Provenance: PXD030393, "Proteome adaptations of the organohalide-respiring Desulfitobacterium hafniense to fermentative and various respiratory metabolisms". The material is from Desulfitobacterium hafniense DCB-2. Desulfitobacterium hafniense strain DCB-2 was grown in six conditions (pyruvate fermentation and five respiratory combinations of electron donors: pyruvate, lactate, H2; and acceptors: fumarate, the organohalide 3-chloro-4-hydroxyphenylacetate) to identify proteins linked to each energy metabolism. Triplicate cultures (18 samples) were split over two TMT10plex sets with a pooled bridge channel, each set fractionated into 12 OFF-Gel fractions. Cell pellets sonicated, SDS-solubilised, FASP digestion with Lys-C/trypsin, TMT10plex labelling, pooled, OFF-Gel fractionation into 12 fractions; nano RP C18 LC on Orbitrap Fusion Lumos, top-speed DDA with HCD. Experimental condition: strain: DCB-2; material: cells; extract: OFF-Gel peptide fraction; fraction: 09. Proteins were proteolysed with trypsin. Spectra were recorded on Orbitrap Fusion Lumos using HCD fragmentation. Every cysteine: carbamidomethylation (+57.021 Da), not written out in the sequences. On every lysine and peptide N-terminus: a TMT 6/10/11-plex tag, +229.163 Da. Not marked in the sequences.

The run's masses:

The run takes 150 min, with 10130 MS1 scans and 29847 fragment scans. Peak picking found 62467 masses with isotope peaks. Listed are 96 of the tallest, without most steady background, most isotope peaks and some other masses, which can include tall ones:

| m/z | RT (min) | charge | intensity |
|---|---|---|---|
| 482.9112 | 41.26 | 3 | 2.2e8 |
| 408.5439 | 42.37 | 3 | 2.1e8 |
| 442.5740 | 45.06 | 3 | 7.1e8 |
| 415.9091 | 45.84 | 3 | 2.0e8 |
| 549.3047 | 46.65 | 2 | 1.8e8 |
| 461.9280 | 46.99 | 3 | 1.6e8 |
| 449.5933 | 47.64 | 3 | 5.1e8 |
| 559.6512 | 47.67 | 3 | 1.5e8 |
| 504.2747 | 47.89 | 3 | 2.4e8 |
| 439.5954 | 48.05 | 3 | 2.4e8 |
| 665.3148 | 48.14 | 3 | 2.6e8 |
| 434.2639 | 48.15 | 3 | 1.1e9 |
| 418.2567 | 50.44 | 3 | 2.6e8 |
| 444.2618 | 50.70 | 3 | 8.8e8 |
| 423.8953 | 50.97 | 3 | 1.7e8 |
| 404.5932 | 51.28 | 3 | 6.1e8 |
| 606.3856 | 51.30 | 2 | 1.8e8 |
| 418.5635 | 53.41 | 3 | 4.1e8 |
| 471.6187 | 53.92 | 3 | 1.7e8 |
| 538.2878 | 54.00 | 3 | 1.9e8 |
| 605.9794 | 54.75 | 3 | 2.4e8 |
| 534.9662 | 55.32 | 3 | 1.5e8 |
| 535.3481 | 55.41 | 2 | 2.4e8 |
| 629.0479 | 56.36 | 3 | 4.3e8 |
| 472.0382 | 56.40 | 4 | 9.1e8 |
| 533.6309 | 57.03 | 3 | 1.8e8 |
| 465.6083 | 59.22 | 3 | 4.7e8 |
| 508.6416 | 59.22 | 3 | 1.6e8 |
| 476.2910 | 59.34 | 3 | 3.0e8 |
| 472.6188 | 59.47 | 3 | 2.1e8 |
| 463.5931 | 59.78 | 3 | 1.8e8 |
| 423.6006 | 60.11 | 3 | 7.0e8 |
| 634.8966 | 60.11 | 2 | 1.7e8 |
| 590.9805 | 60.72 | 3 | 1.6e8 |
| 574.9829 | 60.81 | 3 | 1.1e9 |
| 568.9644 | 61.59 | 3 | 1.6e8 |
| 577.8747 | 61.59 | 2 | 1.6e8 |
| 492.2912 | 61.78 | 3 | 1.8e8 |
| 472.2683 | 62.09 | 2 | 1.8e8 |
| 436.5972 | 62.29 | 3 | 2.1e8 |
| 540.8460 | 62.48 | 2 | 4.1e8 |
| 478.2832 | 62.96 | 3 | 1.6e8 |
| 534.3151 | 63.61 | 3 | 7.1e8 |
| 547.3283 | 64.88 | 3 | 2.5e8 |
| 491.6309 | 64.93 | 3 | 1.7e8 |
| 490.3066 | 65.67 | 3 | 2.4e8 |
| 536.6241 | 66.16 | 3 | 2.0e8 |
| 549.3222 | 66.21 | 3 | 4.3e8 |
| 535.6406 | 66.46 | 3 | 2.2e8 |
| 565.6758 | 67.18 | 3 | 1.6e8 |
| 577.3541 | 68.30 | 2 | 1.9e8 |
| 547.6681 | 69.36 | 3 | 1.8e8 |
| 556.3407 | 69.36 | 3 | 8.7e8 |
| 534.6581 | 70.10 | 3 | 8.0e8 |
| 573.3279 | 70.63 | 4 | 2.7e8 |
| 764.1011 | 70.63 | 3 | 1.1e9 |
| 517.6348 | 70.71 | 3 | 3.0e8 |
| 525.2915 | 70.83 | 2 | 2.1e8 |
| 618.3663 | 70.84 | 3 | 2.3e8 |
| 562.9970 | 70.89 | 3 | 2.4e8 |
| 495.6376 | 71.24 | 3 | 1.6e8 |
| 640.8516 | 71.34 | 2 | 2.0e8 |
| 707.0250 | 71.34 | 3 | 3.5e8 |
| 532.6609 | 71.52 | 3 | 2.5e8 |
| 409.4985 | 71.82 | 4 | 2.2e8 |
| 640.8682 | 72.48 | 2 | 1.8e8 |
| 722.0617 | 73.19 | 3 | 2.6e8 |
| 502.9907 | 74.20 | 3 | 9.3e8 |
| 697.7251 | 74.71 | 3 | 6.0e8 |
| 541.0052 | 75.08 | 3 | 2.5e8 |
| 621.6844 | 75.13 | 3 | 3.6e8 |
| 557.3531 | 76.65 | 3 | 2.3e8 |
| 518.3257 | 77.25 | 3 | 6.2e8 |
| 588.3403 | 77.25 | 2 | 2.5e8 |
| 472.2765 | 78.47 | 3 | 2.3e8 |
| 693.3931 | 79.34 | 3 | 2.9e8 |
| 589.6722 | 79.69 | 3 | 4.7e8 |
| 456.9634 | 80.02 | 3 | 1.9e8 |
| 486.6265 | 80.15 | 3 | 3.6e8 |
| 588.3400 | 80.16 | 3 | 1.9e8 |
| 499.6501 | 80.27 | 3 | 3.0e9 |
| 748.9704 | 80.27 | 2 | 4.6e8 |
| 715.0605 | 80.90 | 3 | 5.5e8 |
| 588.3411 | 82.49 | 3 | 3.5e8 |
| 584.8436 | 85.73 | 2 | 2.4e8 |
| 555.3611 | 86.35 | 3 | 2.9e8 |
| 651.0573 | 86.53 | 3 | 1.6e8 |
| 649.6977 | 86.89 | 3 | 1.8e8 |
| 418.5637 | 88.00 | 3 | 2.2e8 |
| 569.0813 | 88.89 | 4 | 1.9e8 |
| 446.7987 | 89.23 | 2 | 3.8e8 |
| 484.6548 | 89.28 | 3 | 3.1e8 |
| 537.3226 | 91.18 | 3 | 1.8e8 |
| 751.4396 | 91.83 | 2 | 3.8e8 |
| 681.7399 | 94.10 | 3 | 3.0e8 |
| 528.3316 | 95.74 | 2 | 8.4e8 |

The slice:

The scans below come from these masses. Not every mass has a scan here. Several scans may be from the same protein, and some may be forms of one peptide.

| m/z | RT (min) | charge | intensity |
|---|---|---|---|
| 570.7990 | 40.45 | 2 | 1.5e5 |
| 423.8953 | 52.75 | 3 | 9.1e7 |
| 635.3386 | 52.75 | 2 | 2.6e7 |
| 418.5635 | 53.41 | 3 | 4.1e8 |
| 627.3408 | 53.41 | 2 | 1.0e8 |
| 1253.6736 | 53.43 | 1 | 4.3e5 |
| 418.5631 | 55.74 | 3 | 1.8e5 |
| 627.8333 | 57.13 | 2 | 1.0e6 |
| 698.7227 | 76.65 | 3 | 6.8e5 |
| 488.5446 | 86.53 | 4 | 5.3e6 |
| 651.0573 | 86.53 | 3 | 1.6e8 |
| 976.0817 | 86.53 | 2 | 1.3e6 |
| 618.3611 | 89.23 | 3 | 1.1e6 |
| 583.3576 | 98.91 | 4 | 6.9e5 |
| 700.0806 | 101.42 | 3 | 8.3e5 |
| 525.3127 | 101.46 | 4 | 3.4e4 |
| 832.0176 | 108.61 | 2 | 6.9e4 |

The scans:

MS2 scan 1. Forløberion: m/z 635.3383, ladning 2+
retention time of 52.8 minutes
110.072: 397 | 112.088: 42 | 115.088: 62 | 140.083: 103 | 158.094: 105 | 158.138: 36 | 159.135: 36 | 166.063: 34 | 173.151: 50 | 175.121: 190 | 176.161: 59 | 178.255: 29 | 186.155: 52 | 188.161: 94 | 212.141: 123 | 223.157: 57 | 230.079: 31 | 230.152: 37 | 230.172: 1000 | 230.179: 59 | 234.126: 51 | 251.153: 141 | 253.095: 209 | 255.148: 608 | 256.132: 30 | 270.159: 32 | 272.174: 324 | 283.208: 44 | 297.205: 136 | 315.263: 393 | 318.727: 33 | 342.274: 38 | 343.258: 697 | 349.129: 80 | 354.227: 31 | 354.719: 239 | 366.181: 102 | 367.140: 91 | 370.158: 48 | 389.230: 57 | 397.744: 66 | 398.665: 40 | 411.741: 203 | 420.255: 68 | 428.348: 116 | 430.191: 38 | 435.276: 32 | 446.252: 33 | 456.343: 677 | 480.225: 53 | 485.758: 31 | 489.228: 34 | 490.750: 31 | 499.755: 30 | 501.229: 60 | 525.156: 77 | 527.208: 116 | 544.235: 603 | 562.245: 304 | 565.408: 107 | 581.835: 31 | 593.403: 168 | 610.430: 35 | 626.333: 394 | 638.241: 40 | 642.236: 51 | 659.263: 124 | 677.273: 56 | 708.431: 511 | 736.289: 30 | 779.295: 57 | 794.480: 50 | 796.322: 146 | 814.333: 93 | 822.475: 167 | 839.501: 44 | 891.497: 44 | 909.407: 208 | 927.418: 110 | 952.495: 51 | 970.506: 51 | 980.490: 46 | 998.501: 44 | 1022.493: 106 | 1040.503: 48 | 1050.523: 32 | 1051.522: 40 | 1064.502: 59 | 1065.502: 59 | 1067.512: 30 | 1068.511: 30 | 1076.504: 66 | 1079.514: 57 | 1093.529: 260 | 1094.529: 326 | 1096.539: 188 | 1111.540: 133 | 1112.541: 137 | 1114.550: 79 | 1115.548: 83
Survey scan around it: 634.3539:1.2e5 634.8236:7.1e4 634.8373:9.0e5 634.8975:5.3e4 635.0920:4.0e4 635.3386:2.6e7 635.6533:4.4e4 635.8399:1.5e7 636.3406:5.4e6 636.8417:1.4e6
Top candidate: LLHDNCP(+15.99)R [very weak]
From: Hydrogenase (NiFe) small subunit HydA (Dhaf_2743, B8FWF7), if the peptide is right
Matched peaks:
ion	m/z
H immonium	110.072
R-NH3 immonium	112.088
y1-NH3	158.094
y1	175.121
internal LH-CO	223.157
internal DN	230.079
whole tag	230.172
internal LH	251.153
internal HD	253.095
y2-H2O	270.159
a1	315.263
b1	343.258
b4++	354.719
internal LHD	366.181
internal HDN	367.140
y6-H2O++	398.665
b5++	411.741
a2	428.348
y3-H2O	430.191
b2	456.343
internal LHDN	480.225
y4-H2O	544.235
y4	562.245
a3	565.408
b3	593.403
p-H2O++	626.333
y5-H2O	659.263
y5	677.273
b4	708.431
a5	794.480
y6-H2O	796.322
y6	814.333
b5	822.475
y7-H2O	909.407
y7	927.418

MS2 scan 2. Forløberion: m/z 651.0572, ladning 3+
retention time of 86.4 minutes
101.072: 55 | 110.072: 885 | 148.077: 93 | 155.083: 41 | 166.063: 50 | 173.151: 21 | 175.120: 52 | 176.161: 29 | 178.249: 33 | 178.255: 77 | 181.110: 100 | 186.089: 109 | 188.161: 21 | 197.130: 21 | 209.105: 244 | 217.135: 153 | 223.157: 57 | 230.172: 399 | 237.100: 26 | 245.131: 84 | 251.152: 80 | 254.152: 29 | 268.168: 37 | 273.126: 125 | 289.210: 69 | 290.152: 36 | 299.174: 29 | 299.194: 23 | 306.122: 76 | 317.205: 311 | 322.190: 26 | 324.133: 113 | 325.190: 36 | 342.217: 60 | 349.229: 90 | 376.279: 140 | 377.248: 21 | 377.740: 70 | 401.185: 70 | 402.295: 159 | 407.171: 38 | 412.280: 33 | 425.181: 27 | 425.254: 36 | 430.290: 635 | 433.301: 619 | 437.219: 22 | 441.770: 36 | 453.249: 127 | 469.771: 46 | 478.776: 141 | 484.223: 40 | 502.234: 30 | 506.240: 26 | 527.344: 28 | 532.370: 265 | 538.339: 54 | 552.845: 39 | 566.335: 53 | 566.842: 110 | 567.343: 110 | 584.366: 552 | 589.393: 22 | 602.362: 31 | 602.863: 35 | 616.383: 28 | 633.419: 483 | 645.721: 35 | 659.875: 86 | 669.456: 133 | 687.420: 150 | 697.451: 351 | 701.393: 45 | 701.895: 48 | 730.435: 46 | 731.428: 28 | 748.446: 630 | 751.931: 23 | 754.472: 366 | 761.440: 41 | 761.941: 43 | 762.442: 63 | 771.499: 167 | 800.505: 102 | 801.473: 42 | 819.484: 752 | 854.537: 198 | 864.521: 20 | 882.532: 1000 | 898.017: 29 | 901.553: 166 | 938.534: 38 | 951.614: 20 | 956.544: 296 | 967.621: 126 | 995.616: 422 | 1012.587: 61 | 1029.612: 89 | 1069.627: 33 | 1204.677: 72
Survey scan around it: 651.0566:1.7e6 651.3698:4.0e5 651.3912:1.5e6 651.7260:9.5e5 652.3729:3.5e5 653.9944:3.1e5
Top candidate: SLPGLGQIHADTVGK [very strong]
From: Hydrogenase (NiFe) small subunit HydA (Dhaf_2743, B8FWF7)
Matched peaks:
ion	m/z
Q immonium	101.072
H immonium	110.072
internal PG	155.083
internal HA-CO	181.110
internal GQ	186.089
internal HA	209.105
internal IH-CO	223.157
whole tag	230.172
internal IH	251.152
internal LPG	268.168
a1	289.210
internal LGQ	299.174
b1	317.205
internal IHA	322.190
internal HAD	324.133
internal PGLG	325.190
y1	376.279
a2	402.295
b2-H2O	412.280
internal HADT	425.181
b2	430.290
y2	433.301
internal IHAD	437.219
internal PGLGQ	453.249
y7-H2O++	469.771
y7++	478.776
b3	527.344
y3	532.370
internal PGLGQI	566.335
b9++	566.842
b9++ M+1	567.343
b4	584.366
b10++	602.362
b10++ M+1	602.863
y4	633.419
b11++	659.875
a5	669.456
b5	697.451
b12-H2O++	701.393
b12-H2O++ M+1	701.895
y5-H2O	730.435
y5	748.446
b6	754.472
y13++	761.440
y13++ M+1	761.941
y13++ M+2	762.442
y6-H2O	801.473
y6	819.484
a7	854.537
b7-H2O	864.521
b7	882.532
y7-H2O	938.534
y7	956.544
a8	967.621
b8	995.616
y8	1069.627

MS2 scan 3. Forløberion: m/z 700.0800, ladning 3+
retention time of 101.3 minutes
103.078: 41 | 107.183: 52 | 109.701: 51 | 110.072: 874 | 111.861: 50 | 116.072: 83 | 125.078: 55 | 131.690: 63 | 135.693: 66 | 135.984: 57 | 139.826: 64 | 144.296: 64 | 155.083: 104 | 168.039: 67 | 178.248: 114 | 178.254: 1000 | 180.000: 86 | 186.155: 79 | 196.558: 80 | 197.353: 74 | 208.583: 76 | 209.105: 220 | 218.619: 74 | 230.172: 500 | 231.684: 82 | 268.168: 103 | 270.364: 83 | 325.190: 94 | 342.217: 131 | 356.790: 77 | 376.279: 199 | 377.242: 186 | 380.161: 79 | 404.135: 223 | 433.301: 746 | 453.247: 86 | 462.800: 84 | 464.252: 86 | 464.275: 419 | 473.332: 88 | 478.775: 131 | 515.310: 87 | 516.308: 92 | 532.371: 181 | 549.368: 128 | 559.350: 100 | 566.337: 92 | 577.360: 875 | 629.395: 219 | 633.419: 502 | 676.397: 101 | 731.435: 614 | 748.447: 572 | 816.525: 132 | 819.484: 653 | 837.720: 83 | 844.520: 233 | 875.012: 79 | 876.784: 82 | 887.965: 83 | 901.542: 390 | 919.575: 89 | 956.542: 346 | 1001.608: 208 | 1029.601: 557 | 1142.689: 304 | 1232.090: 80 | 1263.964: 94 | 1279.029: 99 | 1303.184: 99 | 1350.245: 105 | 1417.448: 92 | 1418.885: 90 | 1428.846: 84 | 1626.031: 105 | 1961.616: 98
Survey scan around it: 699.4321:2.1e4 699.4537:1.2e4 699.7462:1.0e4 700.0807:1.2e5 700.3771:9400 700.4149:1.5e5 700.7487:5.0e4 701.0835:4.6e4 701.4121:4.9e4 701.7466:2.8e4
Relative to scan 2, this peptide measures about 147.07 Da heavier. Recurring here: that scan's y1, y2, y3, y4, y5, y6, y7 and y7++. Moved by the same mass: that scan's b1 to 464.275 (b2 here), b2 to 577.360 (b3 here), b4 to 731.435 (b5 here), b5 to 844.520 (b6 here), b6 to 901.542 (b7 here).
Top candidate: FSLPGLGQIHADTVGK [very strong]
From: Hydrogenase (NiFe) small subunit HydA (Dhaf_2743, B8FWF7)
Matched peaks:
ion	m/z
H immonium	110.072
internal PG	155.083
internal HA	209.105
whole tag	230.172
internal LPG	268.168
internal PGLG	325.190
y1	376.279
b1	377.242
y2	433.301
internal PGLGQ	453.247
b2	464.275
y7++	478.775
y3	532.371
a3	549.368
b3-H2O	559.350
internal PGLGQI	566.337
b3	577.360
y4	633.419
b5	731.435
y5	748.447
a6	816.525
y6	819.484
b6	844.520
b7	901.542
y7	956.542
a8	1001.608
b8	1029.601
b9	1142.689

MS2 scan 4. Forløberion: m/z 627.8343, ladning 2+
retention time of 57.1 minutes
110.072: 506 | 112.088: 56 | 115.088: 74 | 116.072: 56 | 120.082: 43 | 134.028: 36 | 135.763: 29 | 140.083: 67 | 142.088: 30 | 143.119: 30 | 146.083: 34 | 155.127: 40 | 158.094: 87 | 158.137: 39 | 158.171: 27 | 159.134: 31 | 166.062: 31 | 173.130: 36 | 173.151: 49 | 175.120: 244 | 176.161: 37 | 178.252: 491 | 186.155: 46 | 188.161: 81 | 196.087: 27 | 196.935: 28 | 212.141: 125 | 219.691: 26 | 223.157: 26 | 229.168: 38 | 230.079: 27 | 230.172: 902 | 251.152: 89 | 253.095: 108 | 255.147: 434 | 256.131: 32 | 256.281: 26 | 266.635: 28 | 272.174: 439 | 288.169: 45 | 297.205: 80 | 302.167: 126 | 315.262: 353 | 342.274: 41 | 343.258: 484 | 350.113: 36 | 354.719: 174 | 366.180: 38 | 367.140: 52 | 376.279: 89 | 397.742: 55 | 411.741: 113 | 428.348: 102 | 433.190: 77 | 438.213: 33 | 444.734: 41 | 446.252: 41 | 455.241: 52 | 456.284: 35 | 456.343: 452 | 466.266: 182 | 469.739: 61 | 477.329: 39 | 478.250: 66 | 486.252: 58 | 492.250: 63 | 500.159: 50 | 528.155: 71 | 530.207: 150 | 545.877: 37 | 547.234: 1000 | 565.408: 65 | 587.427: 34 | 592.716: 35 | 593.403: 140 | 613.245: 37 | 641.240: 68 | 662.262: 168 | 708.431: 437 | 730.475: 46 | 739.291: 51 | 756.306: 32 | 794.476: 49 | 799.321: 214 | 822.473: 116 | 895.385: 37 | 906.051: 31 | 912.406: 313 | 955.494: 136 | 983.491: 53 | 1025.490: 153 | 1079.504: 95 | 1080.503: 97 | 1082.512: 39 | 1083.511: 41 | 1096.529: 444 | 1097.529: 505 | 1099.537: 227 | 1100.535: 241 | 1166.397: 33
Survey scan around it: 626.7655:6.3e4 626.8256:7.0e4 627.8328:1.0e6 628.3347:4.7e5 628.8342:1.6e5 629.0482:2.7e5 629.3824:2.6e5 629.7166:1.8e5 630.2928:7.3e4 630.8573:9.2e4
Top candidate: LLHDN(+0.98)CPR [weak]
From: Hydrogenase (NiFe) small subunit HydA (Dhaf_2743, B8FWF7), if the peptide is right
Matched peaks:
ion	m/z
H immonium	110.072
R-NH3 immonium	112.088
y1-NH3	158.094
y1	175.120
internal LH-CO	223.157
whole tag	230.172
internal LH	251.152
internal HD	253.095
y2-NH3	255.147
y2	272.174
a1	315.262
b1	343.258
b4++	354.719
internal LHD	366.180
a2	428.348
b2	456.343
b6++	492.250
internal HDN(+0.98)C	528.155
y4-NH3	530.207
y4	547.234
a3	565.408
b3	593.403
y5	662.262
b4	708.431
y6	799.321
y7-NH3	895.385
y7	912.406
a6	955.494
b6	983.491

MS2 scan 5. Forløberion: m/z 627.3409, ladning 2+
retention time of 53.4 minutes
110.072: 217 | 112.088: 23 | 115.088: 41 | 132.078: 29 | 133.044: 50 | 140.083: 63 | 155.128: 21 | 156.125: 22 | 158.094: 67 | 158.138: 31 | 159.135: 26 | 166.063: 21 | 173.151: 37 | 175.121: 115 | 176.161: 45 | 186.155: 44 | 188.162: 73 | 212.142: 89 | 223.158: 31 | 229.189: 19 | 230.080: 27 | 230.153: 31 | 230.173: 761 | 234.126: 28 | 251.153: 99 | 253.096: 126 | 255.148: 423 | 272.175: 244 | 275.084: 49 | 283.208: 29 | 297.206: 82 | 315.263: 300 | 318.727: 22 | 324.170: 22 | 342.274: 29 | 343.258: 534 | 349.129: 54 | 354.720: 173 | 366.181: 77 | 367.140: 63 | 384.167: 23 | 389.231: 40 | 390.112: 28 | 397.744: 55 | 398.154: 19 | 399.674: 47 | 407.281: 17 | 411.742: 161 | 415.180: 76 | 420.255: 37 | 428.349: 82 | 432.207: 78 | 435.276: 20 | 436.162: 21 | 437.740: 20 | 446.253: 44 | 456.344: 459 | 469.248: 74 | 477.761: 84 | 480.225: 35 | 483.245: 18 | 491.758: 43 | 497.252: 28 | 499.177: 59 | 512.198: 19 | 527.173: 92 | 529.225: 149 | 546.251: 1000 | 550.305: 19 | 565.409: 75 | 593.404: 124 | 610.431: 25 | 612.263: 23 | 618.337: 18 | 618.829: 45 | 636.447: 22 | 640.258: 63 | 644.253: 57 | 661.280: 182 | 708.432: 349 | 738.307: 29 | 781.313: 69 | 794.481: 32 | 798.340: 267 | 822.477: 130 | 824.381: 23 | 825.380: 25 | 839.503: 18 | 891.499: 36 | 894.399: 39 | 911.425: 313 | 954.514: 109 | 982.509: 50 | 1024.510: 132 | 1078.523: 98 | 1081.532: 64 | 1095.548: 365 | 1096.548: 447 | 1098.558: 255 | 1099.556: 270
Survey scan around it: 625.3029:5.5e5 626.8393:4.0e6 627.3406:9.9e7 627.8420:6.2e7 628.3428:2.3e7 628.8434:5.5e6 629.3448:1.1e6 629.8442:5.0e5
Top candidate: LLHDNCPR [very strong]
From: Hydrogenase (NiFe) small subunit HydA (Dhaf_2743, B8FWF7)
Matched peaks:
ion	m/z
H immonium	110.072
R-NH3 immonium	112.088
C(cam) immonium	133.044
y1-NH3	158.094
y1	175.121
internal LH-CO	223.158
internal DN	230.080
whole tag	230.173
internal LH	251.153
internal HD	253.096
y2-NH3	255.148
y2	272.175
internal NC	275.084
a1	315.263
b1	343.258
b4++	354.720
internal LHD	366.181
internal HDN	367.140
internal DNC	390.112
y6++	399.674
b5++	411.742
y3-NH3	415.180
a2	428.349
y3	432.207
b2	456.344
internal LHDN	480.225
b6-NH3++	483.245
b6++	491.758
internal HDNC	527.173
y4-NH3	529.225
y4	546.251
a3	565.409
b3	593.404
p-H2O++	618.337
p-NH3++	618.829
y5-NH3	644.253
y5	661.280
b4	708.432
y6-NH3	781.313
a5	794.481
y6	798.340
b5	822.477
y7-NH3	894.399
y7	911.425
a6	954.514
b6	982.509

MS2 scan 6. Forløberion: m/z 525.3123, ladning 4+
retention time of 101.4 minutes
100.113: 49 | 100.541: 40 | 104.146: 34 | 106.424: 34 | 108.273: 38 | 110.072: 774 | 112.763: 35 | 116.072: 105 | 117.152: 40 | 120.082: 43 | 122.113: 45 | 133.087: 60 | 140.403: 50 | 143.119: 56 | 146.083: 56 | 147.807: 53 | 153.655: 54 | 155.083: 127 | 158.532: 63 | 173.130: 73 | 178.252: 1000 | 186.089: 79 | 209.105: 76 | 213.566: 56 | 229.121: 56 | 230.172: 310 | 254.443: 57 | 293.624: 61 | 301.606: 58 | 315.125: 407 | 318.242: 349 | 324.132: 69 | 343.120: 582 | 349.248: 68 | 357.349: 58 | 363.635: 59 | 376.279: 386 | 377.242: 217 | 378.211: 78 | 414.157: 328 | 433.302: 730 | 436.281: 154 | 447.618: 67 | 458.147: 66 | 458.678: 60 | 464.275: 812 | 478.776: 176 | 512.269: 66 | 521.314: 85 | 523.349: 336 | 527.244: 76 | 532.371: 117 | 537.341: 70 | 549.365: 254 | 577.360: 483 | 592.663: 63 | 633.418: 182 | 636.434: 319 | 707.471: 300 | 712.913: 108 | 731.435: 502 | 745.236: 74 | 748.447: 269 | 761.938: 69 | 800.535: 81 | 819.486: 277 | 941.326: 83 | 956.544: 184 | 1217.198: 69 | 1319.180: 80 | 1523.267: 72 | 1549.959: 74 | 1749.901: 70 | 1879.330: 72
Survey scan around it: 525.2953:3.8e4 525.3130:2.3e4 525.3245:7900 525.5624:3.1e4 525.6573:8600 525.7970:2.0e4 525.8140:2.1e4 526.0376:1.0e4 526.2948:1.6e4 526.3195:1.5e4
The same neutral mass as scan 3, at another charge and at about the same time. The peaks in common include scan 3's y1, y2, y3, y4, y5, y6, y7 and y7++.
Top candidate: FSLPGLGQIHADTVGK [very strong]
From: Hydrogenase (NiFe) small subunit HydA (Dhaf_2743, B8FWF7)
Matched peaks:
ion	m/z
H immonium	110.072
F immonium	120.082
internal PG	155.083
internal GQ	186.089
internal HA	209.105
whole tag	230.172
internal HAD	324.132
a1	349.248
y1	376.279
b1	377.242
y2	433.302
a2	436.281
b2	464.275
y7++	478.776
y3	532.371
a3	549.365
b3	577.360
y4	633.418
y12++	712.913
b5	731.435
y5	748.447
y6	819.486
y7	956.544

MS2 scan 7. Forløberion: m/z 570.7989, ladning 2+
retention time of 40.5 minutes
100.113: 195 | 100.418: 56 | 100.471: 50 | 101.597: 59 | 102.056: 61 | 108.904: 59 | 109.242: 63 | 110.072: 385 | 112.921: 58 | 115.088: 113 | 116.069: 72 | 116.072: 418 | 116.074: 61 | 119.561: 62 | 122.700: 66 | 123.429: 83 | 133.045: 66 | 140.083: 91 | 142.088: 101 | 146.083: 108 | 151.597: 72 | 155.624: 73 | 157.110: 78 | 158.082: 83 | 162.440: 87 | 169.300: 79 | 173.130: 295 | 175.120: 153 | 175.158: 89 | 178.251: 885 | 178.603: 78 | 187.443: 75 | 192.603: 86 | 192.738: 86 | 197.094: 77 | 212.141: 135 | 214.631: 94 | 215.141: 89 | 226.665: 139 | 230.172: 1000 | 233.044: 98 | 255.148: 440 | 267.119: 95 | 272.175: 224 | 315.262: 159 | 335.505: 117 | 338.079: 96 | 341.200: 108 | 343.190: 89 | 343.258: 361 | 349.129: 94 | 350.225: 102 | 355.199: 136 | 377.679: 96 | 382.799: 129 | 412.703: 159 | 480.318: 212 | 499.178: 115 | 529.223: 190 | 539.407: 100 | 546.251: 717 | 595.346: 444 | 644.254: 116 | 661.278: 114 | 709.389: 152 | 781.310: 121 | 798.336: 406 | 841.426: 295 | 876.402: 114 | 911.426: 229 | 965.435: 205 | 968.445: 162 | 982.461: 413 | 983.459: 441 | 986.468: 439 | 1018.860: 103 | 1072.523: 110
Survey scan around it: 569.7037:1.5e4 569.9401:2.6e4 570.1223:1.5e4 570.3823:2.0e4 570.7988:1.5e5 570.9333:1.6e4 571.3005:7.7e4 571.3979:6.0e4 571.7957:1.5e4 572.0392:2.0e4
Relative to scan 5, the neutral mass is about 113.08 Da lighter. Recurring here: that scan's b1, y1, y2, y4, y5 and y6. Shifted by that mass, divided by the ion's charge: that scan's b3 to 480.318 (b2 here), b4 to 595.346 (b3 here), b5 to 709.389 (b4 here), b5++ to 355.199 (b4++ here).
Top candidate: LHDNCPR [very strong]
From: Hydrogenase (NiFe) small subunit HydA (Dhaf_2743, B8FWF7)
Matched peaks:
ion	m/z
H immonium	110.072
C(cam) immonium	133.045
y1-H2O	157.110
y1	175.120
whole tag	230.172
y2-NH3	255.148
y2	272.175
a1	315.262
b1	343.258
b4++	355.199
b2	480.318
y4-NH3	529.223
y4	546.251
b3	595.346
y5-NH3	644.254
y5	661.278
b4	709.389
y6-NH3	781.310
y6	798.336

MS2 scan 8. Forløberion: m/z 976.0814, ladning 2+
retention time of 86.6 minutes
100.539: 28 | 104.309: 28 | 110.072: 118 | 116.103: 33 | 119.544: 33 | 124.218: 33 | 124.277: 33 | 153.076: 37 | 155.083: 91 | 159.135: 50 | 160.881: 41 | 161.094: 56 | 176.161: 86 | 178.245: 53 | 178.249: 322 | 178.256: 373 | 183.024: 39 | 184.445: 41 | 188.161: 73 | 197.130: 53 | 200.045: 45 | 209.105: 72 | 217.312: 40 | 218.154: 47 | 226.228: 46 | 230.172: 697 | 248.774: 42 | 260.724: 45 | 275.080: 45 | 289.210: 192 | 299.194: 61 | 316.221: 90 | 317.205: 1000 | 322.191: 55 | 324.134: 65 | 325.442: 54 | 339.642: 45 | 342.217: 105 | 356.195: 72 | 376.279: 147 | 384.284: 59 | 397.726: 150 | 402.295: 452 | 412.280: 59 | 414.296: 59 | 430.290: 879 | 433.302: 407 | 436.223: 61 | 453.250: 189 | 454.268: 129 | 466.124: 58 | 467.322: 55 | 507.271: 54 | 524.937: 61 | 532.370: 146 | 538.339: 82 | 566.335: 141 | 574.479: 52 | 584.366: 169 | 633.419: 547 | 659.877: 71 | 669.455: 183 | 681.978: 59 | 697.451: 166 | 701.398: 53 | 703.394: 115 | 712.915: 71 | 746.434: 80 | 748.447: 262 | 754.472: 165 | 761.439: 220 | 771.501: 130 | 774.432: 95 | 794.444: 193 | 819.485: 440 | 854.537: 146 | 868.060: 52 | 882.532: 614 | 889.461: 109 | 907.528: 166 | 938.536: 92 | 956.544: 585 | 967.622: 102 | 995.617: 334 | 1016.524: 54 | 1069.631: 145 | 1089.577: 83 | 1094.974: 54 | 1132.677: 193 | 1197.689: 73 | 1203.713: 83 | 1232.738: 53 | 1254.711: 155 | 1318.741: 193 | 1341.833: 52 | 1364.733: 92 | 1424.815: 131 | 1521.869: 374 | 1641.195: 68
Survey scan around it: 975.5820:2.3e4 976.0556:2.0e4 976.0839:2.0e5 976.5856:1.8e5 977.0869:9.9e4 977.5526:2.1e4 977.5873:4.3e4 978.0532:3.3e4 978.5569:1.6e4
Same neutral mass as scan 2, at another charge and at about the same time. Recurring here: scan 2's y2, y3, y4, y5, y6, y7, y8 and y13++.
Top candidate: SLPGLGQIHADTVGK [very strong]
From: Hydrogenase (NiFe) small subunit HydA (Dhaf_2743, B8FWF7)
Matched peaks:
ion	m/z
H immonium	110.072
internal PG	155.083
internal HA	209.105
whole tag	230.172
a1	289.210
b1	317.205
internal IHA	322.191
internal HAD	324.134
internal GLGQ	356.195
y1	376.279
a2	402.295
b2-H2O	412.280
b2	430.290
y2	433.302
internal PGLGQ	453.250
y3	532.370
internal PGLGQI	566.335
b4	584.366
y4	633.419
b11++	659.877
a5	669.455
b5	697.451
b12-H2O++	701.398
y12++	712.915
y5	748.447
b6	754.472
y13++	761.439
y6	819.485
a7	854.537
b7	882.532
y7-H2O	938.536
y7	956.544
a8	967.622
b8	995.617
y8	1069.631
b9	1132.677
y9	1197.689
b10	1203.713
y10	1254.711
b11	1318.741
y12	1424.815
y13	1521.869

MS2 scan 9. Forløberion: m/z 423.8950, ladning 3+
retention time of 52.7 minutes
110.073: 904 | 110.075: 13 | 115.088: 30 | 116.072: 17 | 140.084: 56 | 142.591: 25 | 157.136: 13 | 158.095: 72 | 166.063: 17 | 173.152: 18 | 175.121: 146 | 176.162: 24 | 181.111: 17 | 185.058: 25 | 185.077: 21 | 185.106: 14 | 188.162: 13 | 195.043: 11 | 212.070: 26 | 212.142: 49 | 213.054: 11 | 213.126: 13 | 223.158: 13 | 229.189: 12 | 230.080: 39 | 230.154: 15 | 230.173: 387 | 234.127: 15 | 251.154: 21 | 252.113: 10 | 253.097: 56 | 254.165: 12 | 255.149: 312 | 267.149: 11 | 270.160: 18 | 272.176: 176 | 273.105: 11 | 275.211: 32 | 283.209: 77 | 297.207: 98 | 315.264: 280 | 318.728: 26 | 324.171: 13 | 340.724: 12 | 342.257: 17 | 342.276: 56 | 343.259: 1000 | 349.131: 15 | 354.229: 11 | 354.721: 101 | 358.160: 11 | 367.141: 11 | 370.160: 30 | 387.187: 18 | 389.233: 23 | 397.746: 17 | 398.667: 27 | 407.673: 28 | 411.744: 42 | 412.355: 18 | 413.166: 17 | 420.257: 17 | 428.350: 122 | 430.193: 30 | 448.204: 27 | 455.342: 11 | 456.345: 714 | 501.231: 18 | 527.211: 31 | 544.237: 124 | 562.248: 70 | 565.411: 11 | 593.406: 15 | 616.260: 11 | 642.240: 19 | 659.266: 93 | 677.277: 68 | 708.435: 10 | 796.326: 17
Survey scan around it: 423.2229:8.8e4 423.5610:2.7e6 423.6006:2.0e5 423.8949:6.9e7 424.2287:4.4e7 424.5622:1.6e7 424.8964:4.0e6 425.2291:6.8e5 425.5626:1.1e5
Against scan 5, the neutral mass is about 16.00 Da heavier. The peaks in common include that scan's b1, b2, b3, b4, b4++, b5++ and y1. Shifted by that mass, divided by the ion's charge: scan 5's y3 to 448.204, y4 to 562.248, y5 to 677.277, y6++ to 407.673.
Top candidate: LLHDNCP(+15.99)R [moderate]
From: Hydrogenase (NiFe) small subunit HydA (Dhaf_2743, B8FWF7), if the peptide is right
Matched peaks:
ion	m/z
H immonium	110.073
y1-NH3	158.095
y1	175.121
internal LH-CO	223.158
internal DN	230.080
whole tag	230.173
internal LH	251.154
internal HD	253.097
y2-H2O	270.160
b3++	297.207
a1	315.264
b1	343.259
b4++	354.721
internal HDN	367.141
y6-H2O++	398.667
y6++	407.673
b5++	411.744
a2	428.350
y3-H2O	430.193
y3	448.204
b2	456.345
y4-H2O	544.237
y4	562.248
a3	565.411
b3	593.406
y5-H2O	659.266
y5	677.277
b4	708.435
y6-H2O	796.326

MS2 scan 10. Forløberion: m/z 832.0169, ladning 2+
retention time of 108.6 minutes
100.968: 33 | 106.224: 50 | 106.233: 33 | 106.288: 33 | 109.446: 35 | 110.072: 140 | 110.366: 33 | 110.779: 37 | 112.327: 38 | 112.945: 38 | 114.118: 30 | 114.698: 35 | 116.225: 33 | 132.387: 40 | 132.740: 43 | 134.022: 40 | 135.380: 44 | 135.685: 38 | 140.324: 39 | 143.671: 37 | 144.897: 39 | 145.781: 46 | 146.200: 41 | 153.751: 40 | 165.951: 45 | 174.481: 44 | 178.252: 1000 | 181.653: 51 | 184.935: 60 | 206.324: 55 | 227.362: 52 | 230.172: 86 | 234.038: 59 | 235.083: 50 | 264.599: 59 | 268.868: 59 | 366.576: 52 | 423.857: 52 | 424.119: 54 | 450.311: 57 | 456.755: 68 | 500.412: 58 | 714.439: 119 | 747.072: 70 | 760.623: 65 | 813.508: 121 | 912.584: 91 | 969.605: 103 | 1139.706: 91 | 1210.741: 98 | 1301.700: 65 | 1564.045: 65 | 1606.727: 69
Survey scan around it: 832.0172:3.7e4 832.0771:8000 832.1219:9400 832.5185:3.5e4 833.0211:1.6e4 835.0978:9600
Top candidate: VVGGATVVGLGAHLIA [moderate]
From: Hydrogenase (NiFe) small subunit HydA (Dhaf_2743, B8FWF7), if the peptide is right
Matched peaks:
ion	m/z
H immonium	110.072
whole tag	230.172
b6	714.439
b7	813.508
b8	912.584
b9	969.605
b11	1139.706
b12	1210.741

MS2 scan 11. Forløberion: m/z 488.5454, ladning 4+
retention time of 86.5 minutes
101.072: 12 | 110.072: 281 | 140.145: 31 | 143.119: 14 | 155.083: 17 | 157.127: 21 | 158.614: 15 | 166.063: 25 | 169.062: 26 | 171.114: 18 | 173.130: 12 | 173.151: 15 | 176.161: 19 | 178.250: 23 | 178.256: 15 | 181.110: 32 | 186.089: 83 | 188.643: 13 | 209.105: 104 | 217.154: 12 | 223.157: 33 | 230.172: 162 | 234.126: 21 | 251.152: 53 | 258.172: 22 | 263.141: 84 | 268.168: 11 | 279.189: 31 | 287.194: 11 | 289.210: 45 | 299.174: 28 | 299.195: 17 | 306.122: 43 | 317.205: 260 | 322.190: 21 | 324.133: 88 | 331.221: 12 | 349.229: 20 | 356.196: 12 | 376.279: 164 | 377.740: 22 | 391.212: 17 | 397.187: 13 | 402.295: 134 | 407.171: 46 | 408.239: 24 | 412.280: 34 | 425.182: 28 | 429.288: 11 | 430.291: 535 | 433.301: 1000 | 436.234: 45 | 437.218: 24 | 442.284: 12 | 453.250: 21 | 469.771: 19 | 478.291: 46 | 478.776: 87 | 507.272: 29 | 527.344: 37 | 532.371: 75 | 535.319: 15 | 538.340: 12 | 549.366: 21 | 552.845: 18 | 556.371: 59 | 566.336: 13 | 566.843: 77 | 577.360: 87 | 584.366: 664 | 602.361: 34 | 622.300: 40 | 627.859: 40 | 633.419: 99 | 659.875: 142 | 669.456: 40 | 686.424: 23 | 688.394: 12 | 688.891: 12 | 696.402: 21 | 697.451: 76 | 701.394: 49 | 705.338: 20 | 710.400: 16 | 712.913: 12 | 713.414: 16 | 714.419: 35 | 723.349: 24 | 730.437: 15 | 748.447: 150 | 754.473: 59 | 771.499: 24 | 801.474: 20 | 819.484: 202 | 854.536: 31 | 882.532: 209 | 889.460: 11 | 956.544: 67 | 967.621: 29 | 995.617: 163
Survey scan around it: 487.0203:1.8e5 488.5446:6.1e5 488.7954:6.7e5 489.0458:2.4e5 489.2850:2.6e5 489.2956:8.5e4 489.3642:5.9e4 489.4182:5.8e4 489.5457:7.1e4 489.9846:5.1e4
The same neutral mass as scan 2, at another charge and at about the same time. The peaks in common include that scan's y1, y2, y3, y4, y5, y6, y7 and y7++.
Top candidate: SLPGLGQIHADTVGK [very strong]
From: Hydrogenase (NiFe) small subunit HydA (Dhaf_2743, B8FWF7)
Matched peaks:
ion	m/z
Q immonium	101.072
H immonium	110.072
internal GL-CO	143.119
internal PG	155.083
internal GL	171.114
internal HA-CO	181.110
internal GQ	186.089
y1++	188.643
internal HA	209.105
y2++	217.154
internal IH-CO	223.157
whole tag	230.172
internal IH	251.152
y3-NH3++	258.172
internal LPG	268.168
a1	289.210
internal LGQ	299.174
b1	317.205
internal IHA	322.190
internal HAD	324.133
internal GLGQ	356.196
y1	376.279
a2	402.295
b2-H2O	412.280
internal HADT	425.182
b2	430.291
y2	433.301
internal GQIH	436.234
internal IHAD	437.218
internal PGLGQ	453.250
y7-H2O++	469.771
y7++	478.776
b3	527.344
y3	532.371
y8++	535.319
a4	556.371
internal PGLGQI	566.336
b9++	566.843
b4	584.366
b10++	602.361
y10++	627.859
y4	633.419
b11++	659.875
a5	669.456
b5	697.451
b12-H2O++	701.394
b12++	710.400
y12++	712.913
y12++ M+1	713.414
y5-H2O	730.437
y5	748.447
b6	754.473
y6-H2O	801.474
y6	819.484
a7	854.536
b7	882.532
y7	956.544
a8	967.621
b8	995.617

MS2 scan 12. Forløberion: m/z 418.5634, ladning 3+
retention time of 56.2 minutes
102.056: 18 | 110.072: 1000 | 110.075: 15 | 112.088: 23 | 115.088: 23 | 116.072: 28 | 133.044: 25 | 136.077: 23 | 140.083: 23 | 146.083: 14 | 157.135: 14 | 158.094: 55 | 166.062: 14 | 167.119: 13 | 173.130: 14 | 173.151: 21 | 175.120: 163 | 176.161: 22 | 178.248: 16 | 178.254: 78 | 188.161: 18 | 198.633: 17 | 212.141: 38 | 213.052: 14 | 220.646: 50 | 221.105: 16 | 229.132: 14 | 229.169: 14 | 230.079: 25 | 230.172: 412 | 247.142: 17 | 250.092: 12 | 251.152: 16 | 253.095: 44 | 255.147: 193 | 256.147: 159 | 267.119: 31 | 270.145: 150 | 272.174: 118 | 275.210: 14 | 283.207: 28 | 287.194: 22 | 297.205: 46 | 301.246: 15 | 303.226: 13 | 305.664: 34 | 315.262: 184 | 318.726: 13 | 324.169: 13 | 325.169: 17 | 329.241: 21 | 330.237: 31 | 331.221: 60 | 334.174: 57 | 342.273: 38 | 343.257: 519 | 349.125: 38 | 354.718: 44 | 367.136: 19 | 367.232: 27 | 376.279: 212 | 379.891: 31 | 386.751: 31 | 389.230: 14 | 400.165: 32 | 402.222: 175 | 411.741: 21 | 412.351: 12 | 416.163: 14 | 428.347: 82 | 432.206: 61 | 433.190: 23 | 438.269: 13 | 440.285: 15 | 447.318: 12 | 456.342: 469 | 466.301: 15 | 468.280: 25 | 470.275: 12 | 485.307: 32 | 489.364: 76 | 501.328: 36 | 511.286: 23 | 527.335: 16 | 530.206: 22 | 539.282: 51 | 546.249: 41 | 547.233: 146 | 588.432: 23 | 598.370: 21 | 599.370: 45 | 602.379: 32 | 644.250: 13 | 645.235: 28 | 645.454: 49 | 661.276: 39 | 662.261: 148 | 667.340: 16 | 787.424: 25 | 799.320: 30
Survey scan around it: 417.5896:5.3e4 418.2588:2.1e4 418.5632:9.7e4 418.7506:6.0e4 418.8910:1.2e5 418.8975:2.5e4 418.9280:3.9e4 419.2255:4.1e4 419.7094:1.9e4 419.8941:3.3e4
The same neutral mass as scan 5, at another charge, but 3 min later. Recurring here: scan 5's b2, b4++, b5++, y1, y2, y3, y4 and y5.
Top candidate: LLHDNCPR [very strong]
From: Hydrogenase (NiFe) small subunit HydA (Dhaf_2743, B8FWF7)
Matched peaks:
ion	m/z
H immonium	110.072
R-NH3 immonium	112.088
C(cam) immonium	133.044
y1-NH3	158.094
y1	175.120
internal DN	230.079
whole tag	230.172
internal LH	251.152
internal HD	253.095
y2-NH3	255.147
y2	272.174
b3++	297.205
a1	315.262
b1	343.257
b4++	354.718
b5++	411.741
a2	428.347
y3	432.206
b2	456.342
y4	546.249
y5-NH3	644.250
y5	661.276

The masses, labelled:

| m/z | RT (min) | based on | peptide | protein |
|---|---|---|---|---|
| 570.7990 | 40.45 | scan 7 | LHDNCPR | Hydrogenase (NiFe) small subunit HydA (B8FWF7) |
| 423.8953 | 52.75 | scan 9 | LLHDNCP(+15.99)R (uncertain) | Hydrogenase (NiFe) small subunit HydA (B8FWF7), if the peptide is right |
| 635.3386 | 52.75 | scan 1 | LLHDNCP(+15.99)R (only a guess) | Hydrogenase (NiFe) small subunit HydA (B8FWF7), if the peptide is right |
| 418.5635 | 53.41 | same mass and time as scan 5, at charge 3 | LLHDNCPR | Hydrogenase (NiFe) small subunit HydA (B8FWF7) |
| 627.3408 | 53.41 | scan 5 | LLHDNCPR | Hydrogenase (NiFe) small subunit HydA (B8FWF7) |
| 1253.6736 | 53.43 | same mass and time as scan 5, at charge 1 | LLHDNCPR | Hydrogenase (NiFe) small subunit HydA (B8FWF7) |
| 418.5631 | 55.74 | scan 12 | LLHDNCPR | Hydrogenase (NiFe) small subunit HydA (B8FWF7) |
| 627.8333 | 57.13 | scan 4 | LLHDN(+0.98)CPR (uncertain) | Hydrogenase (NiFe) small subunit HydA (B8FWF7), if the peptide is right |
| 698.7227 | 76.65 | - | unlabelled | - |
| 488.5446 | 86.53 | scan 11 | SLPGLGQIHADTVGK | Hydrogenase (NiFe) small subunit HydA (B8FWF7) |
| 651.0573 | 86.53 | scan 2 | SLPGLGQIHADTVGK | Hydrogenase (NiFe) small subunit HydA (B8FWF7) |
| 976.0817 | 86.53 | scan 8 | SLPGLGQIHADTVGK | Hydrogenase (NiFe) small subunit HydA (B8FWF7) |
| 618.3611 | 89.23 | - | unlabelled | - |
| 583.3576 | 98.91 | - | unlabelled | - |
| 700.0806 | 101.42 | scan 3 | FSLPGLGQIHADTVGK | Hydrogenase (NiFe) small subunit HydA (B8FWF7) |
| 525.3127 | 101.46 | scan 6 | FSLPGLGQIHADTVGK | Hydrogenase (NiFe) small subunit HydA (B8FWF7) |
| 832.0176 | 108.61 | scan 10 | VVGGATVVGLGAHLIA (uncertain) | Hydrogenase (NiFe) small subunit HydA (B8FWF7), if the peptide is right |

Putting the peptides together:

- Scans 2, 3, 5, 6, 7, 8, 11 and 12: 4 peptides of Hydrogenase (NiFe) small subunit HydA (Dhaf_2743, B8FWF7). These scans cover residues 228-235 and 313-328 of its 362 residues. Scans 1, 4, 9 and 10 may belong here too.